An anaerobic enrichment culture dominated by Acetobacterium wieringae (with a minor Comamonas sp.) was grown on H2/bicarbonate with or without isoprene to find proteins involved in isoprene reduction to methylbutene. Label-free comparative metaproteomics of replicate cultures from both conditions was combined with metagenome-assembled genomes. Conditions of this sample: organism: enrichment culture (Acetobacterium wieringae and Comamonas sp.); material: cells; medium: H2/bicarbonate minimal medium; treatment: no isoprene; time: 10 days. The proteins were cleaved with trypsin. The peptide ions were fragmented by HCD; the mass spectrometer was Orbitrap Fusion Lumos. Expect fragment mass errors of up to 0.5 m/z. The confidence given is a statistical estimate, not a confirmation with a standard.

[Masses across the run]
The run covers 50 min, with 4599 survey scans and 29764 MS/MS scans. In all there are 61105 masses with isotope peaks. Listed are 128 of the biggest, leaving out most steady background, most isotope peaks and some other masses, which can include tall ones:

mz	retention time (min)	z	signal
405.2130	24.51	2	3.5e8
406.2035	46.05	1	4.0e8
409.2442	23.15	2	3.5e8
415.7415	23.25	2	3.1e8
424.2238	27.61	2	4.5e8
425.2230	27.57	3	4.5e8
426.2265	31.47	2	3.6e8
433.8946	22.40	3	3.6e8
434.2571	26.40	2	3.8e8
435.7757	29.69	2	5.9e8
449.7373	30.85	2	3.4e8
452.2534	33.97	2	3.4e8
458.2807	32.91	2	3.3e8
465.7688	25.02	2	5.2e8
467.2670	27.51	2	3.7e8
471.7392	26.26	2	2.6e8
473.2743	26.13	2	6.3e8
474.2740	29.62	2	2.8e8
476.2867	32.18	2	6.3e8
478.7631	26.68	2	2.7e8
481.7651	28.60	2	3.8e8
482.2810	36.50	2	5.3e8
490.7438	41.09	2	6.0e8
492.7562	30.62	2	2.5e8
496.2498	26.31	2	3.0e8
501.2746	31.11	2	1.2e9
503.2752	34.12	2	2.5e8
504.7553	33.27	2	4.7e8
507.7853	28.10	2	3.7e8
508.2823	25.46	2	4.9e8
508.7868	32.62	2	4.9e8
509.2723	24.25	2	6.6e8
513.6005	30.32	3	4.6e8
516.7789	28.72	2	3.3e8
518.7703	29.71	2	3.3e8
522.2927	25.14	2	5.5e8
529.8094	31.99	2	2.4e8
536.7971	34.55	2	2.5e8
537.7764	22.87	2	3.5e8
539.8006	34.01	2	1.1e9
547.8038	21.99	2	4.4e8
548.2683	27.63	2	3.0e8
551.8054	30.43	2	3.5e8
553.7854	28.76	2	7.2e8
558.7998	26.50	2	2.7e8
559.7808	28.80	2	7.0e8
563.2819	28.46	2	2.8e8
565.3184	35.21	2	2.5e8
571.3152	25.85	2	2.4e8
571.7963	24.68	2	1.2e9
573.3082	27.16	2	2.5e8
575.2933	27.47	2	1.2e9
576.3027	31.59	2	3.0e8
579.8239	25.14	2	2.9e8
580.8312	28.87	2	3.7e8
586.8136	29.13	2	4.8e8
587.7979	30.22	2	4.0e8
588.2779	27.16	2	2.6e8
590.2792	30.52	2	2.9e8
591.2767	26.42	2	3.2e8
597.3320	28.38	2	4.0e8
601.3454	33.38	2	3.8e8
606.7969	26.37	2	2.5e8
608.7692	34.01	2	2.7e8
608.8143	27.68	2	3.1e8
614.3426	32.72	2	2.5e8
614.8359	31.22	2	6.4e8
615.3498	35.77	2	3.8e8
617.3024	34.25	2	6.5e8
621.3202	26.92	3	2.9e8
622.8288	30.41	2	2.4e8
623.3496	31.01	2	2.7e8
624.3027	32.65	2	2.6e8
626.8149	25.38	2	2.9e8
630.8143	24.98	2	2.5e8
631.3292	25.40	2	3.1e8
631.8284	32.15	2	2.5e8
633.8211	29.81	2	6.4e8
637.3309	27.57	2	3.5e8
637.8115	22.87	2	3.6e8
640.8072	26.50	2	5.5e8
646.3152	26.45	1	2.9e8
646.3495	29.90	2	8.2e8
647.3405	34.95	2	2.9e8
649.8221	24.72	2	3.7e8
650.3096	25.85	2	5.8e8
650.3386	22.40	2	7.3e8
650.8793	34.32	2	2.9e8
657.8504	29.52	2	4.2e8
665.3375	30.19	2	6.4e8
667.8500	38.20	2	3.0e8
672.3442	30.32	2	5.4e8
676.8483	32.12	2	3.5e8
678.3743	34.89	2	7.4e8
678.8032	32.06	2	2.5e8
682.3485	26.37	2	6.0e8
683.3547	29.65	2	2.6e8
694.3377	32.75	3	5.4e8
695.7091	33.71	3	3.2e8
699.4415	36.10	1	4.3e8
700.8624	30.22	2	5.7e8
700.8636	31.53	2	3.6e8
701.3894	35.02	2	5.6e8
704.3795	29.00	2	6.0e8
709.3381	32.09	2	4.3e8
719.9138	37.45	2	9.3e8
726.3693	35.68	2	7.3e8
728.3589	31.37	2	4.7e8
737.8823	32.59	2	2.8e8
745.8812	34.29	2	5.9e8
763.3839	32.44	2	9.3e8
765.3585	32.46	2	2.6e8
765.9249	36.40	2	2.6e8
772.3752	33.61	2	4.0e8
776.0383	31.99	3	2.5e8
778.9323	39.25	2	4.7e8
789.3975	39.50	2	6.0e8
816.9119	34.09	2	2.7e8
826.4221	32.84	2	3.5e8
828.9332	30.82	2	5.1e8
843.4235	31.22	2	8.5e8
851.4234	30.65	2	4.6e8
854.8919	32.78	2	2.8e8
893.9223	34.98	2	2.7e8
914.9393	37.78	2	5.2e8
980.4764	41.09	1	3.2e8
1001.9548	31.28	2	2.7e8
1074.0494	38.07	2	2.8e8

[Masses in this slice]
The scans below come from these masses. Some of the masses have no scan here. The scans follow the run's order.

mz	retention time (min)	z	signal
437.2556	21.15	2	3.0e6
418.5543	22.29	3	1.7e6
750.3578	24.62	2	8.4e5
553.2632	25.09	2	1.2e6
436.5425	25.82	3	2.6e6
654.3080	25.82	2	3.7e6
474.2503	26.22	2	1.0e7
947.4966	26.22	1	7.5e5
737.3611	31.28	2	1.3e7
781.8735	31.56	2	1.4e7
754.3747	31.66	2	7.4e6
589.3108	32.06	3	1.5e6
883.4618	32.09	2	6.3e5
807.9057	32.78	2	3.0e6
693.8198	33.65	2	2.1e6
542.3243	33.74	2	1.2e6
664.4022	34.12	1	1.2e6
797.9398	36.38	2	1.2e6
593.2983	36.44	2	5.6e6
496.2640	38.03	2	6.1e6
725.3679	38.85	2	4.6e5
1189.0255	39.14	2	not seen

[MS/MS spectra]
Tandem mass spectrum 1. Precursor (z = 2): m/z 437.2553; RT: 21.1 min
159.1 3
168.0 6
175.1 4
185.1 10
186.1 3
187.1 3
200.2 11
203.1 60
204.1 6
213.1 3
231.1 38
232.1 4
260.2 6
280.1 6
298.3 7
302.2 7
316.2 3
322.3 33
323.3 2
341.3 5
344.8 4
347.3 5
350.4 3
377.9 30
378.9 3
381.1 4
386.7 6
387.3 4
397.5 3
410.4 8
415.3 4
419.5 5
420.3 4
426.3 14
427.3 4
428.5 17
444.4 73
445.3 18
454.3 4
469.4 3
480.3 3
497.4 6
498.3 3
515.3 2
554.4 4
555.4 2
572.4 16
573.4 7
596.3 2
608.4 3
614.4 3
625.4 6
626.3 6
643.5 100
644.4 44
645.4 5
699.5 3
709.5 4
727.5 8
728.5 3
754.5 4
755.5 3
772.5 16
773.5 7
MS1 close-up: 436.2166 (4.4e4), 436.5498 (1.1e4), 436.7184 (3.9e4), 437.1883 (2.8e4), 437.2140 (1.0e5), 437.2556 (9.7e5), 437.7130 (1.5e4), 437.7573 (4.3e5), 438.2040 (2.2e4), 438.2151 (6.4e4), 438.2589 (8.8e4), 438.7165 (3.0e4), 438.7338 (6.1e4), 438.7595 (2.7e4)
ID: TEAKPSLK
ID confidence: 98%
Ions assigned: 260.2: y2 +LK | 347.3: y3 +S | 444.4: y4 +P | 572.4: y5 +K | 643.5: y6 +A | 322.3: y6^2 | 772.5: y7 +E | 231.1: b2 +TE | 302.2: b3 +A | 614.4: b6 +KPS | 727.5: b7 +L | 426.3: y4-H2O | 554.4: y5-H2O | 625.4: y6-H2O | 754.5: y7-H2O | 377.9: y7-H2O^2 | 213.1: b2-H2O | 596.3: b6-H2O | 709.5: b7-H2O | 203.1: a2 | 699.5: a7 | 428.5: prec-H2O^2 | 445.3: y4 iso1 | 573.4: y5 iso1 | 644.4: y6 iso1 | 728.5: b7 iso1 | 773.5: y7 iso1

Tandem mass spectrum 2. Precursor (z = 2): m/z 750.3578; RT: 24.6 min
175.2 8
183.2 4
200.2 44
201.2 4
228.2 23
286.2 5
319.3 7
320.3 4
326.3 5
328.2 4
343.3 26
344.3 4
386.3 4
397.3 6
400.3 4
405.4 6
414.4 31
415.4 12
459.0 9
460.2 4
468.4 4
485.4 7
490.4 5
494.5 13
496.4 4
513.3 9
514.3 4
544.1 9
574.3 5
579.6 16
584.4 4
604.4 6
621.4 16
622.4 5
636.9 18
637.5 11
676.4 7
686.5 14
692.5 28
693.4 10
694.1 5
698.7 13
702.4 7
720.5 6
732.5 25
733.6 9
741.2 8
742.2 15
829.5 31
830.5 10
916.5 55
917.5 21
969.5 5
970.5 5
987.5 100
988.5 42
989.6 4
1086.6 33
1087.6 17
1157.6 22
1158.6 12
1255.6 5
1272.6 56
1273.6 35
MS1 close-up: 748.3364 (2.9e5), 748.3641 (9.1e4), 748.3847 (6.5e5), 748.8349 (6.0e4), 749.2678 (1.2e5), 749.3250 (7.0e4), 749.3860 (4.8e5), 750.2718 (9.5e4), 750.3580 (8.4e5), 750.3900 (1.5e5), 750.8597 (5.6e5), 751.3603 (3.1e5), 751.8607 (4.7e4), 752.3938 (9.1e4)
ID: NIDAVASHASETER
ID confidence: 99%
Ions assigned: 175.2: y1 +R | 405.4: y3 +TE | 621.4: y5 +SE | 692.5: y6 +A | 829.5: y7 +H | 916.5: y8 +S | 459.0: y8^2 | 987.5: y9 +A | 494.5: y9^2 | 1086.6: y10 +V | 544.1: y10^2 | 1157.6: y11 +A | 579.6: y11^2 | 1272.6: y12 +D | 636.9: y12^2 | 228.2: b2 +NI | 343.3: b3 +D | 414.4: b4 +A | 513.3: b5 +V | 584.4: b6 +A | 286.2: y2-H2O | 604.4: y5-NH3 | 969.5: y9-H2O | 970.5: y9-NH3 | 1255.6: y12-NH3 | 326.3: b3-NH3 | 397.3: b4-NH3 | 496.4: b5-NH3 | 200.2: a2 | 386.3: a4 | 485.4: a5 | 741.2: prec-H2O^2 | 514.3: b5 iso1 | 622.4: y5 iso1 | 693.4: y6 iso1 | 830.5: y7 iso1 | 917.5: y8 iso1 | 988.5: y9 iso1 | 1087.6: y10 iso1 | 1158.6: y11 iso1 | 1273.6: y12 iso1

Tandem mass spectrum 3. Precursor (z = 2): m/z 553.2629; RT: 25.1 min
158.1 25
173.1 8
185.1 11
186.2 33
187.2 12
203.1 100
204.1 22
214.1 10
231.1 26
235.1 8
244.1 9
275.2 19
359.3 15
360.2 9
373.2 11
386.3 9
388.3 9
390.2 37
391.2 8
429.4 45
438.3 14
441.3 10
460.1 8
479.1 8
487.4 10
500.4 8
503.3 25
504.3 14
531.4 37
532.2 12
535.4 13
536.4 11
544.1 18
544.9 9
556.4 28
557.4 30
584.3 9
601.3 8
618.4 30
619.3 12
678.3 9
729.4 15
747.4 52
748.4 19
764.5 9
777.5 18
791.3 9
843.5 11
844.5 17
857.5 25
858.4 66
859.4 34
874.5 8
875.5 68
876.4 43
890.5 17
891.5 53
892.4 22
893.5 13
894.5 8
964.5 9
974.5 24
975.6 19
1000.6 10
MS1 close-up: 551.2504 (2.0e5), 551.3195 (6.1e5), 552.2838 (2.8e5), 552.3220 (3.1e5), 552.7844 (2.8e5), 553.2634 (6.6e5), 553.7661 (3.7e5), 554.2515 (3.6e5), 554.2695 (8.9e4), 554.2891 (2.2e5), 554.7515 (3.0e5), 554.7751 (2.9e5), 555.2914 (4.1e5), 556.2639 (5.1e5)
ID: MVQEDIDAGK
ID confidence: 99%
Ions assigned: 204.1: y2 +GK | 275.2: y3 +A | 390.2: y4 +D | 503.3: y5 +I | 618.4: y6 +D | 747.4: y7 +E | 875.5: y8 +Q | 438.3: y8^2 | 974.5: y9 +V | 231.1: b2 +MV | 359.3: b3 +Q | 186.2: y2-H2O | 373.2: y4-NH3 | 601.3: y6-NH3 | 729.4: y7-H2O | 858.4: y8-NH3 | 203.1: a2 | 874.5: a8 | 391.2: y4 iso1 | 619.3: y6 iso1 | 748.4: y7 iso1 | 859.4: y8-NH3 iso1 | 876.4: y8 iso1

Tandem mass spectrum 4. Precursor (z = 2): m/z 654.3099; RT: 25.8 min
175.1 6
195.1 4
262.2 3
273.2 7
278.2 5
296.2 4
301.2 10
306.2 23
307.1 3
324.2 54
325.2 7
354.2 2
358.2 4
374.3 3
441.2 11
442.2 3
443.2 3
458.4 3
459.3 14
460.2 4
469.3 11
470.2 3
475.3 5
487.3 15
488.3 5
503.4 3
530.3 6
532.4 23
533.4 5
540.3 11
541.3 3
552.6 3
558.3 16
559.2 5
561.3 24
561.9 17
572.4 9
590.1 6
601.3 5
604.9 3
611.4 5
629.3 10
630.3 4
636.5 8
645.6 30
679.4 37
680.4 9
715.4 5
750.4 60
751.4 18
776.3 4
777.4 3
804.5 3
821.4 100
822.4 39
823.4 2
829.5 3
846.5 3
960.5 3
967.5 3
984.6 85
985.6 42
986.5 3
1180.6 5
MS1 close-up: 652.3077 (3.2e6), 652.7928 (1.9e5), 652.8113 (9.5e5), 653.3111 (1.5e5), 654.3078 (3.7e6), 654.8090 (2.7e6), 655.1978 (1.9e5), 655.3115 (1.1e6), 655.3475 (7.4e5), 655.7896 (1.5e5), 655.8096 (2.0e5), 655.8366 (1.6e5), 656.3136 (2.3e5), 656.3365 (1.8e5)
ID: EGHYAAFGTAGAR
ID confidence: 99%
Ions assigned: 175.1: y1 +R | 374.3: y4 +AGA | 475.3: y5 +T | 532.4: y6 +G | 679.4: y7 +F | 750.4: y8 +A | 821.4: y9 +A | 984.6: y10 +Y | 561.3: y11^2 +H | 324.2: b3 +EGH | 487.3: b4 +Y | 558.3: b5 +A | 629.3: b6 +A | 776.3: b7 +F | 458.4: y5-NH3 | 804.5: y9-NH3 | 967.5: y10-NH3 | 306.2: b3-H2O | 469.3: b4-H2O | 540.3: b5-H2O | 611.4: b6-H2O | 296.2: a3 | 459.3: a4 | 530.3: a5 | 601.3: a6 | 645.6: prec-H2O^2 | 488.3: b4 iso1 | 533.4: y6 iso1 | 559.2: b5 iso1 | 630.3: b6 iso1 | 680.4: y7 iso1 | 751.4: y8 iso1 | 822.4: y9 iso1 | 985.6: y10 iso1

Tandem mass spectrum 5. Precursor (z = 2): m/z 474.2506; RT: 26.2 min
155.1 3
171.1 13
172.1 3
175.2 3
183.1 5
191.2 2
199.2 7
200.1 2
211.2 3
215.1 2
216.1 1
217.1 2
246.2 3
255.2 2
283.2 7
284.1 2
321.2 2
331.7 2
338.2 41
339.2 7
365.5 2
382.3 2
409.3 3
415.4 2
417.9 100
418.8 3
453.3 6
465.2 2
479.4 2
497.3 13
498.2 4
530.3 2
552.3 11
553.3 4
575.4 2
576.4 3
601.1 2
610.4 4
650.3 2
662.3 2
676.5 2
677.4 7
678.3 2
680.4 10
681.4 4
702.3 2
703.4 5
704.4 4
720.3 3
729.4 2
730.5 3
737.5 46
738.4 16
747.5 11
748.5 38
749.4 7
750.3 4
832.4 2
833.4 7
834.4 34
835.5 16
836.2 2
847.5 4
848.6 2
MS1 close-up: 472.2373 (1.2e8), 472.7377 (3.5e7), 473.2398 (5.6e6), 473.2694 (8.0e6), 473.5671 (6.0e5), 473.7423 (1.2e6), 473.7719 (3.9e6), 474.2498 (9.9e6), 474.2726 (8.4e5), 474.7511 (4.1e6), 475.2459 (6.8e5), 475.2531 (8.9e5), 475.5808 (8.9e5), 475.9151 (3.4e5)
ID: IPGQVDYR
ID confidence: 98%
Ions assigned: 175.2: y1 +R | 338.2: y2 +Y | 453.3: y3 +D | 552.3: y4 +V | 680.4: y5 +Q | 737.5: y6 +G | 834.4: y7 +P | 417.9: y7^2 | 211.2: b2 +IP | 610.4: b6 | 720.3: y6-NH3 | 553.3: y4 iso1 | 681.4: y5 iso1 | 738.4: y6 iso1 | 835.5: y7 iso1

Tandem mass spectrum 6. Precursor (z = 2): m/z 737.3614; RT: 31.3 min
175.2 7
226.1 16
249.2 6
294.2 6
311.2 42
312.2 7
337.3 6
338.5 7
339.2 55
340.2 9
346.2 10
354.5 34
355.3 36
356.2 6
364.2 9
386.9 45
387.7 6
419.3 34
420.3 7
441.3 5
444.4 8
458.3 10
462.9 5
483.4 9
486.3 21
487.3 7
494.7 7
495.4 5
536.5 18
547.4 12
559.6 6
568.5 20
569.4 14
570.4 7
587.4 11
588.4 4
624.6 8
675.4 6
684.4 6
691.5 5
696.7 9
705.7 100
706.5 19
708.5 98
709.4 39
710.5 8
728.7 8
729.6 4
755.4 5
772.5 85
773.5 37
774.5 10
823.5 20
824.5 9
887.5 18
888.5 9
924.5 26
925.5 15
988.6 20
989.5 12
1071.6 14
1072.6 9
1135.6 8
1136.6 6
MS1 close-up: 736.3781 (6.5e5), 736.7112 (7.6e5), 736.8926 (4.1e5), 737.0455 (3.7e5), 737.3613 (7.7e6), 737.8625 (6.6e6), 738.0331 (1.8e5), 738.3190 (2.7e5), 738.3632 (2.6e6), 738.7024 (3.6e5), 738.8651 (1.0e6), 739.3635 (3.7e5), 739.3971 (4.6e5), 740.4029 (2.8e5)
ID: (-17.03)-QNIFTDPQKPM(+15.99)R
ID confidence: 99%
Ions assigned: 175.2: y1 +R | 419.3: y3 +PM(+15.99) | 547.4: y4 +K | 675.4: y5 +Q | 772.5: y6 +P | 386.9: y6^2 | 887.5: y7 +D | 444.4: y7^2 | 988.6: y8 +T | 568.5: y9^2 +F | 226.1: b2 +(-17.03)-QN | 339.2: b3 +I | 486.3: b4 +F | 587.4: b5 +T | 755.4: y6-NH3 | 684.4: b6-H2O | 311.2: a3 | 458.3: a4 | 420.3: y3 iso1 | 487.3: b4 iso1 | 588.4: b5 iso1 | 773.5: y6 iso1 | 888.5: y7 iso1 | 989.5: y8 iso1

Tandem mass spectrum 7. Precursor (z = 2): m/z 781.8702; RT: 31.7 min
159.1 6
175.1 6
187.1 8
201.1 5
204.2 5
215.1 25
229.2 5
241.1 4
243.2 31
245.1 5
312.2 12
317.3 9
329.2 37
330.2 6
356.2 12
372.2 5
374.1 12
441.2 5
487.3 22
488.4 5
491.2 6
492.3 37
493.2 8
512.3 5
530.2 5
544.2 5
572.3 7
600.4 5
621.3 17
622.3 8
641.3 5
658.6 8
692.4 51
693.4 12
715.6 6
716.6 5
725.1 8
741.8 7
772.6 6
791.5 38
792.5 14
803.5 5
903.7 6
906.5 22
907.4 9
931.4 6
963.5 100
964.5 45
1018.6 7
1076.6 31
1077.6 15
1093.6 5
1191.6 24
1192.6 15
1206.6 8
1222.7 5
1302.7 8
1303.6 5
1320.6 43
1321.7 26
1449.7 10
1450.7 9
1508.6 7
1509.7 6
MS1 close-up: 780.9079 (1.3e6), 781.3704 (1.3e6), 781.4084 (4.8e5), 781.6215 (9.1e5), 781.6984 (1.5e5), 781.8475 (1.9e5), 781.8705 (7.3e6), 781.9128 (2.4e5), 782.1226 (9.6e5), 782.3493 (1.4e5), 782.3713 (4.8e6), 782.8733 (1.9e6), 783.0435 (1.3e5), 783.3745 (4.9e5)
ID: IEEDLGDVAEYPGR
ID confidence: 99%
Ions assigned: 175.1: y1 +R | 329.2: y3 +PG | 492.3: y4 +Y | 621.3: y5 +E | 692.4: y6 +A | 791.5: y7 +V | 906.5: y8 +D | 963.5: y9 +G | 1076.6: y10 +L | 1191.6: y11 +D | 1320.6: y12 +E | 1449.7: y13 +E | 243.2: b2 +IE | 372.2: b3 +E | 487.3: b4 +D | 600.4: b5 +L | 312.2: y3-NH3 | 1302.7: y12-H2O | 572.3: a5 | 1206.6: a11 | 215.1: a2 or y2-NH3 | 488.4: b4 iso1 | 493.2: y4 iso1 | 622.3: y5 iso1 | 693.4: y6 iso1 | 792.5: y7 iso1 | 907.4: y8 iso1 | 964.5: y9 iso1 | 1077.6: y10 iso1 | 1192.6: y11 iso1 | 1321.7: y12 iso1 | 1450.7: y13 iso1

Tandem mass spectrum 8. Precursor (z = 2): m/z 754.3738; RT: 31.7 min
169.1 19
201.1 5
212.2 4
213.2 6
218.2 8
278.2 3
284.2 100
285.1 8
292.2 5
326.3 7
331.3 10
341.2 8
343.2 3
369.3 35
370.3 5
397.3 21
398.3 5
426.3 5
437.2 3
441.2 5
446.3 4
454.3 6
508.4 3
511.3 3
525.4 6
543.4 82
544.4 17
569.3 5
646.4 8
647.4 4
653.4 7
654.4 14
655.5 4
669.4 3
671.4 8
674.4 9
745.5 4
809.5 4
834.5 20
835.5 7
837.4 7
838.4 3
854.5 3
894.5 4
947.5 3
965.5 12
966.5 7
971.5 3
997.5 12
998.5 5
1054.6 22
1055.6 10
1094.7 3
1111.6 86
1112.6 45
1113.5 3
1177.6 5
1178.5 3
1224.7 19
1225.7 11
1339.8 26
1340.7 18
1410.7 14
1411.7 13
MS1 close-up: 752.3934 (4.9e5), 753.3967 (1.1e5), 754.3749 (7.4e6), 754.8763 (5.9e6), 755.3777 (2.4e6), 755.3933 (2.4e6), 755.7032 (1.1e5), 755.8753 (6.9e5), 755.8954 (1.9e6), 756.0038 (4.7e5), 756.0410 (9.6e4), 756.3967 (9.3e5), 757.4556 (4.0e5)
ID: PADIGGYYQPDLAK
ID confidence: 99%
Ions assigned: 218.2: y2 +AK | 331.3: y3 +L | 446.3: y4 +D | 543.4: y5 +P | 671.4: y6 +Q | 834.5: y7 +Y | 997.5: y8 +Y | 1054.6: y9 +G | 1111.6: y10 +G | 1224.7: y11 +I | 1339.8: y12 +D | 1410.7: y13 +A | 169.1: b2 +PA | 284.2: b3 +D | 397.3: b4 +I | 454.3: b5 +G | 511.3: b6 +G | 674.4: b7 +Y | 837.4: b8 +Y | 965.5: b9 +Q | 1177.6: b11 +PD | 201.1: y2-NH3 | 525.4: y5-H2O | 653.4: y6-H2O | 654.4: y6-NH3 | 437.2: b5-NH3 | 947.5: b9-H2O | 369.3: a4 | 426.3: a5 | 646.4: a7 | 809.5: a8 | 745.5: prec-H2O^2 | 398.3: b4 iso1 | 544.4: y5 iso1 | 655.5: y6-NH3 iso1 | 835.5: y7 iso1 | 838.4: b8 iso1 | 966.5: b9 iso1 | 998.5: y8 iso1 | 1055.6: y9 iso1 | 1112.6: y10 iso1 | 1178.5: b11 iso1 | 1225.7: y11 iso1 | 1340.7: y12 iso1 | 1411.7: y13 iso1

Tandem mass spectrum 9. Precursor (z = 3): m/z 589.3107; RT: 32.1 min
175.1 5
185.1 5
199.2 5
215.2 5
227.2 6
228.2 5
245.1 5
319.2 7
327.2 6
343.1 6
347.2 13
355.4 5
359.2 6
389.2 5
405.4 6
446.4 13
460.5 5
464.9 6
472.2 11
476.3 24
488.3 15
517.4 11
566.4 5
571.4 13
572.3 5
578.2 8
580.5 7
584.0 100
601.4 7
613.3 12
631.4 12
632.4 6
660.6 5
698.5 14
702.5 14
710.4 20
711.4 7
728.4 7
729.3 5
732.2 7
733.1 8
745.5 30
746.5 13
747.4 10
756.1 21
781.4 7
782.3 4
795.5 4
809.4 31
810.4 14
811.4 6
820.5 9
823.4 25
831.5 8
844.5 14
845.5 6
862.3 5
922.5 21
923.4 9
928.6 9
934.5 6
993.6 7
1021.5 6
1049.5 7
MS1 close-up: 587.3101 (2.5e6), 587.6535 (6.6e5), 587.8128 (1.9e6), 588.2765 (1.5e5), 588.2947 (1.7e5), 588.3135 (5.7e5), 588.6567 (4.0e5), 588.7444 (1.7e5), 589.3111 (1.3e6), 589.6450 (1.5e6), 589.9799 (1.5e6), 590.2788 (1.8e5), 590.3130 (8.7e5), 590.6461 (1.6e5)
ID: AEHGSIDVLVNNAGITR
ID confidence: 99%
Ions assigned: 175.1: y1 +R | 446.4: y4 +GIT | 517.4: y5 +A | 631.4: y6 +N | 745.5: y7 +N | 844.5: y8 +V | 710.4: b7 | 809.4: b8 +V | 405.4: b8^2 | 922.5: b9 +L | 1021.5: b10 +V | 613.3: y6-H2O | 728.4: y7-NH3 | 632.4: y6 iso1 | 711.4: b7 iso1 | 746.5: y7 iso1 | 810.4: b8 iso1 | 845.5: y8 iso1 | 923.4: b9 iso1

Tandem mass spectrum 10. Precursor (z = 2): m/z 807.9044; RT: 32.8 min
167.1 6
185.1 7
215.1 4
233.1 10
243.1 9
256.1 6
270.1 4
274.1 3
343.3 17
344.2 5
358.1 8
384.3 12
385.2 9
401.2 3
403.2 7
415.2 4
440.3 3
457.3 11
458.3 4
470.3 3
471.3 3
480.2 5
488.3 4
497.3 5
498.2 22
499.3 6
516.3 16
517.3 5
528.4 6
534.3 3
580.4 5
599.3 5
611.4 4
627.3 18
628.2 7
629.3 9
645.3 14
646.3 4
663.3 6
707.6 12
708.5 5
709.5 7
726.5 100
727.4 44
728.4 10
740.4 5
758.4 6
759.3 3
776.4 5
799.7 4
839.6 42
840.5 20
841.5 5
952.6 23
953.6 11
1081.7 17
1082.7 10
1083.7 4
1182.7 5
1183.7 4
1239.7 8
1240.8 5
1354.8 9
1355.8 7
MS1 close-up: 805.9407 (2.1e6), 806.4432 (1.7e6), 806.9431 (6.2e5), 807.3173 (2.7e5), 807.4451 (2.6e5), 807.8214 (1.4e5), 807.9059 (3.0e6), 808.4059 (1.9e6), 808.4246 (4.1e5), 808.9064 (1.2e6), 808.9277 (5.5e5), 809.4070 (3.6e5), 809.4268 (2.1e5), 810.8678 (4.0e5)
ID: EMDGTEIIPTANPVK
ID confidence: 99%
Ions assigned: 343.3: y3 +PVK | 457.3: y4 +N | 528.4: y5 +A | 629.3: y6 +T | 726.5: y7 +P | 839.6: y8 +I | 952.6: y9 +I | 1081.7: y10 +E | 1182.7: y11 +T | 1239.7: y12 +G | 1354.8: y13 +D | 534.3: b5 | 663.3: b6 +E | 776.4: b7 +I | 440.3: y4-NH3 | 709.5: y7-NH3 | 243.1: b2-H2O | 358.1: b3-H2O | 415.2: b4-H2O | 516.3: b5-H2O | 645.3: b6-H2O | 758.4: b7-H2O | 233.1: a2 | 458.3: y4 iso1 | 517.3: b5-H2O iso1 | 727.4: y7 iso1 | 840.5: y8 iso1 | 953.6: y9 iso1 | 1082.7: y10 iso1 | 1183.7: y11 iso1 | 1240.8: y12 iso1 | 1355.8: y13 iso1

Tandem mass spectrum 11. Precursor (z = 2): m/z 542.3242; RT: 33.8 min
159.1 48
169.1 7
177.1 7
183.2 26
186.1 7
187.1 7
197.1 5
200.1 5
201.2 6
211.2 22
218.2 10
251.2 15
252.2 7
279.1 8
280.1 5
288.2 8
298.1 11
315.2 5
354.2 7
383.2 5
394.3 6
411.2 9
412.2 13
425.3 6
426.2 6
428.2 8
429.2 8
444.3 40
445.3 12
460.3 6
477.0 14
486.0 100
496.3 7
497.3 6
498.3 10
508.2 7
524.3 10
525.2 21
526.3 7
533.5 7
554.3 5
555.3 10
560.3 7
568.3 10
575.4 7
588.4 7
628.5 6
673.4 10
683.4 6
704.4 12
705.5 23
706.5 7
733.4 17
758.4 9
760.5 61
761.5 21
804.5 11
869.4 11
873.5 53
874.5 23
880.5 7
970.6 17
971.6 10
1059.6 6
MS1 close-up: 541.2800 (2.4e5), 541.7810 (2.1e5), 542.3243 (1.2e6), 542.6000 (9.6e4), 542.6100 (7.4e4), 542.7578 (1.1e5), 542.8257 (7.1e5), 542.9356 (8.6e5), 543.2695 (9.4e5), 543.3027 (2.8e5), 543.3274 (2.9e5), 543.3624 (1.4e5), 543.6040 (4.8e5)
ID: LPLSLDQAVK
ID confidence: 98%
Ions assigned: 445.3: y4 | 560.3: y5 +D | 673.4: y6 +L | 760.5: y7 +S | 873.5: y8 +L | 970.6: y9 +P | 486.0: y9^2 | 211.2: b2 +LP | 411.2: b4 +LS | 524.3: b5 +L | 477.0: y9-H2O^2 | 394.3: b4-NH3 | 183.2: a2 | 383.2: a4 | 533.5: prec-H2O^2 | 761.5: y7 iso1 | 874.5: y8 iso1 | 971.6: y9 iso1

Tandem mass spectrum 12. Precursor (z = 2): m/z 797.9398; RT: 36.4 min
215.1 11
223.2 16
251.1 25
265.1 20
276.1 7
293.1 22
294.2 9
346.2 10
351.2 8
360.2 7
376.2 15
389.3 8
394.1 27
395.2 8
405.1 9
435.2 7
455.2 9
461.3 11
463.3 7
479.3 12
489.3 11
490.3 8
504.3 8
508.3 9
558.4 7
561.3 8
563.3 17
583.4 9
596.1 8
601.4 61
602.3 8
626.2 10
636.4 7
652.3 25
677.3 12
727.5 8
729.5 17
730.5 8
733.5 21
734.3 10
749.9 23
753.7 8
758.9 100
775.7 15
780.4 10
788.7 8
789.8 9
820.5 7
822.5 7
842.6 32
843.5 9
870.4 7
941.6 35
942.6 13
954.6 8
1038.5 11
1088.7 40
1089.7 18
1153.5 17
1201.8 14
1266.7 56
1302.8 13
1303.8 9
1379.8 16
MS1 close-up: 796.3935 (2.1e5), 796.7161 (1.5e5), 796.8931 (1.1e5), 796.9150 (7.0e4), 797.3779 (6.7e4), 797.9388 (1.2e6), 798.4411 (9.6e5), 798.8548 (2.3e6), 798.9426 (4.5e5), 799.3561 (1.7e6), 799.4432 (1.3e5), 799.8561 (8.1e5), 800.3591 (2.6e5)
ID: YETLFVLKPDLEK
ID confidence: 99%
Ions assigned: 389.3: y3 +LEK | 504.3: y4 +D | 601.4: y5 +P | 729.5: y6 +K | 842.6: y7 +L | 941.6: y8 +V | 1088.7: y9 +F | 1201.8: y10 +L | 1302.8: y11 +T | 293.1: b2 +YE | 394.1: b3 +T | 583.4: y5-H2O | 376.2: b3-H2O | 489.3: b4-H2O | 636.4: b5-H2O | 265.1: a2 | 479.3: a4 | 395.2: b3 iso1 | 602.3: y5 iso1 | 730.5: y6 iso1 | 843.5: y7 iso1 | 942.6: y8 iso1 | 1089.7: y9 iso1 | 1303.8: y11 iso1

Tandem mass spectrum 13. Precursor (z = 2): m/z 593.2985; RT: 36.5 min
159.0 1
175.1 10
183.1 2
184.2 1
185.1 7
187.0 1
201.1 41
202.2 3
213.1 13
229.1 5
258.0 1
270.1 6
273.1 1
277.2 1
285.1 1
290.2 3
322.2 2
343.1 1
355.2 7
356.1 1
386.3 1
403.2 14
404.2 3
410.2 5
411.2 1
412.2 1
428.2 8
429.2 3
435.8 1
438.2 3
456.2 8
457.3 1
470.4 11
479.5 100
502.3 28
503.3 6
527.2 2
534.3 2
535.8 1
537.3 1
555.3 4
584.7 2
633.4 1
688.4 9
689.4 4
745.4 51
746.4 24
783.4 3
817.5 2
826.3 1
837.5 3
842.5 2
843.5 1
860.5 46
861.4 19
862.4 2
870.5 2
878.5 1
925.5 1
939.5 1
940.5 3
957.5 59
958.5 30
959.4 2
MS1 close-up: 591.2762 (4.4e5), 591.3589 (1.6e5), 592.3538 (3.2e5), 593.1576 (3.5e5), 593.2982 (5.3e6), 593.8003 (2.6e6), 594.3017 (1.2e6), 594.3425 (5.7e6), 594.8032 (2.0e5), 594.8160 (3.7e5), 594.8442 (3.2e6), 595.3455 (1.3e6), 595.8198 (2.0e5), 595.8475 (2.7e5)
ID: DLPDGWVIDR
ID confidence: 99%
Ions assigned: 175.1: y1 +R | 290.2: y2 +D | 403.2: y3 +I | 502.3: y4 +V | 688.4: y5 +W | 745.4: y6 +G | 860.5: y7 +D | 957.5: y8 +P | 479.5: y8^2 | 229.1: b2 +DL | 783.4: b7 | 842.5: y7-H2O | 940.5: y8-NH3 | 470.4: y8-H2O^2 | 201.1: a2 | 404.2: y3 iso1 | 503.3: y4 iso1 | 689.4: y5 iso1 | 746.4: y6 iso1 | 861.4: y7 iso1 | 958.5: y8 iso1

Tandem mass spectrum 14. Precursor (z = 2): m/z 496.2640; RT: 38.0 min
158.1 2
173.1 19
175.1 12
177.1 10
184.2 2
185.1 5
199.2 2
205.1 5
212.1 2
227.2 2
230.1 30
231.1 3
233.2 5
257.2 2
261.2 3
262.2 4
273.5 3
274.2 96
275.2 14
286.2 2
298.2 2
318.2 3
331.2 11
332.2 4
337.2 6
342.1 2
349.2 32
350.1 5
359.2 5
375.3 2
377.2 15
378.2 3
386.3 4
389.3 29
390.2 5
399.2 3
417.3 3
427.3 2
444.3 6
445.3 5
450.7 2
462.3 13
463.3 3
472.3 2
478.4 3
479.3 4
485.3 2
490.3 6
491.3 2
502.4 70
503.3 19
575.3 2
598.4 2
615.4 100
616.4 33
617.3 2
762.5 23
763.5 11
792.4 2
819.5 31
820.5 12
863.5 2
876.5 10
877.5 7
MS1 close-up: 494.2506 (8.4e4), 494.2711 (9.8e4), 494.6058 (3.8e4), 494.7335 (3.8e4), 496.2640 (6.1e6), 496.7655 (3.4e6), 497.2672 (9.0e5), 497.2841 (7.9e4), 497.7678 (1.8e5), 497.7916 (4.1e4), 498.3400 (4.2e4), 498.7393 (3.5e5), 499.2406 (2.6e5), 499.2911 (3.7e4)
ID: N(+0.98)GGFLLDVR
ID confidence: 98%
Ions assigned: 175.1: y1 +R | 274.2: y2 +V | 389.3: y3 +D | 502.4: y4 +L | 615.4: y5 +L | 762.5: y6 +F | 819.5: y7 +G | 876.5: y8 +G | 173.1: b2 +N(+0.98)G | 230.1: b3 +G | 377.2: b4 +F | 490.3: b5 +L | 257.2: y2-NH3 | 212.1: b3-H2O | 359.2: b4-H2O | 472.3: b5-H2O | 349.2: a4 | 462.3: a5 | 378.2: b4 iso1 | 390.2: y3 iso1 | 491.3: b5 iso1 | 503.3: y4 iso1 | 616.4: y5 iso1 | 763.5: y6 iso1 | 820.5: y7 iso1 | 877.5: y8 iso1

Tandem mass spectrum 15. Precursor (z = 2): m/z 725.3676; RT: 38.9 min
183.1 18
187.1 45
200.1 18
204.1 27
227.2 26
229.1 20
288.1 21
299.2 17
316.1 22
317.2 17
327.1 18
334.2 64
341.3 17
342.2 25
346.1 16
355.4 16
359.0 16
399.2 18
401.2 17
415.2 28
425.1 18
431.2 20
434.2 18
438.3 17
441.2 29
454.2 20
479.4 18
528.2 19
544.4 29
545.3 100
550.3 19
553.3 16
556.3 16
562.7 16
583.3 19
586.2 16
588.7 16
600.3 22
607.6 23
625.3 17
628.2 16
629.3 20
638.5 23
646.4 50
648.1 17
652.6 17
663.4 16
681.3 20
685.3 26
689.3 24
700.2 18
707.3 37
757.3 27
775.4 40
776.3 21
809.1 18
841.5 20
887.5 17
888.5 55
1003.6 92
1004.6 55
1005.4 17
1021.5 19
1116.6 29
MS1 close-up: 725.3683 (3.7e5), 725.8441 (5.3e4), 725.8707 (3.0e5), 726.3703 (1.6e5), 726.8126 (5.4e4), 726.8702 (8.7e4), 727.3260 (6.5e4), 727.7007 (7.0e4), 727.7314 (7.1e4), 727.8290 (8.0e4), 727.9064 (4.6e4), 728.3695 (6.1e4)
ID: EGFIDIETPMLGK
ID confidence: 99%
Ions assigned: 204.1: y2 +GK | 545.3: y5 +PML | 646.4: y6 +T | 775.4: y7 +E | 888.5: y8 +I | 1003.6: y9 +D | 1116.6: y10 +I | 187.1: b2 +EG | 334.2: b3 +F | 299.2: y3-H2O | 316.1: b3-H2O | 544.4: b5-H2O | 776.3: y7 iso1 | 1004.6: y9 iso1

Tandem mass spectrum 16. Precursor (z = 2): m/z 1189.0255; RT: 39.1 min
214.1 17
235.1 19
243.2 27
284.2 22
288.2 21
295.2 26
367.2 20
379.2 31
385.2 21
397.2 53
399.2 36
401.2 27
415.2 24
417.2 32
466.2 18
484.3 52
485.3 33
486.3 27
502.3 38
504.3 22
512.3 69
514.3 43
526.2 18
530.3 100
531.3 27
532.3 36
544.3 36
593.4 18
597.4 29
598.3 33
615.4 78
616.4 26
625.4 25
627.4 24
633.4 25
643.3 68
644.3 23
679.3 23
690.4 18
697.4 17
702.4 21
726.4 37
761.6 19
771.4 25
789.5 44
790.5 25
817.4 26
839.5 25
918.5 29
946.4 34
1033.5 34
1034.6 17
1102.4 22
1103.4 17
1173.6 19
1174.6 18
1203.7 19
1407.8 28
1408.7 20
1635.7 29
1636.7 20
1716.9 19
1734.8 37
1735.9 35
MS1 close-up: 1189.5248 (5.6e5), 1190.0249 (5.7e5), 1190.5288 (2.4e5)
ID: LEGDDIPVSTFTGVEDGTFM(+15.99)SGS
ID confidence: 99%
Ions assigned: 397.2: y4 | 544.3: y5 +F | 702.4: y7 +GT | 817.4: y8 +D | 946.4: y9 +E | 1102.4: y11 +GV | 1203.7: y12 +T | 1734.8: y17 | 243.2: b2 +LE | 415.2: b4 +GD | 530.3: b5 +D | 643.3: b6 +I | 839.5: b8 +PV | 1174.6: b11 +STF | 379.2: y4-H2O | 526.2: y5-H2O | 627.4: y6-H2O | 1716.9: y17-H2O | 512.3: b5-H2O | 625.4: b6-H2O | 502.3: a5 | 615.4: a6 | 531.3: b5 iso1 | 644.3: b6 iso1 | 1103.4: y11 iso1 | 1735.9: y17 iso1

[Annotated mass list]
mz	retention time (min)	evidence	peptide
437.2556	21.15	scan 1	TEAKPSLK
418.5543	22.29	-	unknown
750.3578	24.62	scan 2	NIDAVASHASETER
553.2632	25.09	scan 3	MVQEDIDAGK
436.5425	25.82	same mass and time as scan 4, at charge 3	EGHYAAFGTAGAR
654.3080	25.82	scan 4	EGHYAAFGTAGAR
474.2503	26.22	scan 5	IPGQVDYR
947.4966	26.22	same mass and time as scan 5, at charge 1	IPGQVDYR
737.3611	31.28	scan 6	(-17.03)-QNIFTDPQKPM(+15.99)R
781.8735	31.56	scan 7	IEEDLGDVAEYPGR
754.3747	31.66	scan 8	PADIGGYYQPDLAK
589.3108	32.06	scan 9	AEHGSIDVLVNNAGITR
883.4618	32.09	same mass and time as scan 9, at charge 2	AEHGSIDVLVNNAGITR
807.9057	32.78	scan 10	EMDGTEIIPTANPVK
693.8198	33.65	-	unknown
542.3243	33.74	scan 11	LPLSLDQAVK
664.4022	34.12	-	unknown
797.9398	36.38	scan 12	YETLFVLKPDLEK
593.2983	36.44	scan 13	DLPDGWVIDR
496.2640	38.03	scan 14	N(+0.98)GGFLLDVR
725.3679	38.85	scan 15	EGFIDIETPMLGK
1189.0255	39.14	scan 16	LEGDDIPVSTFTGVEDGTFM(+15.99)SGS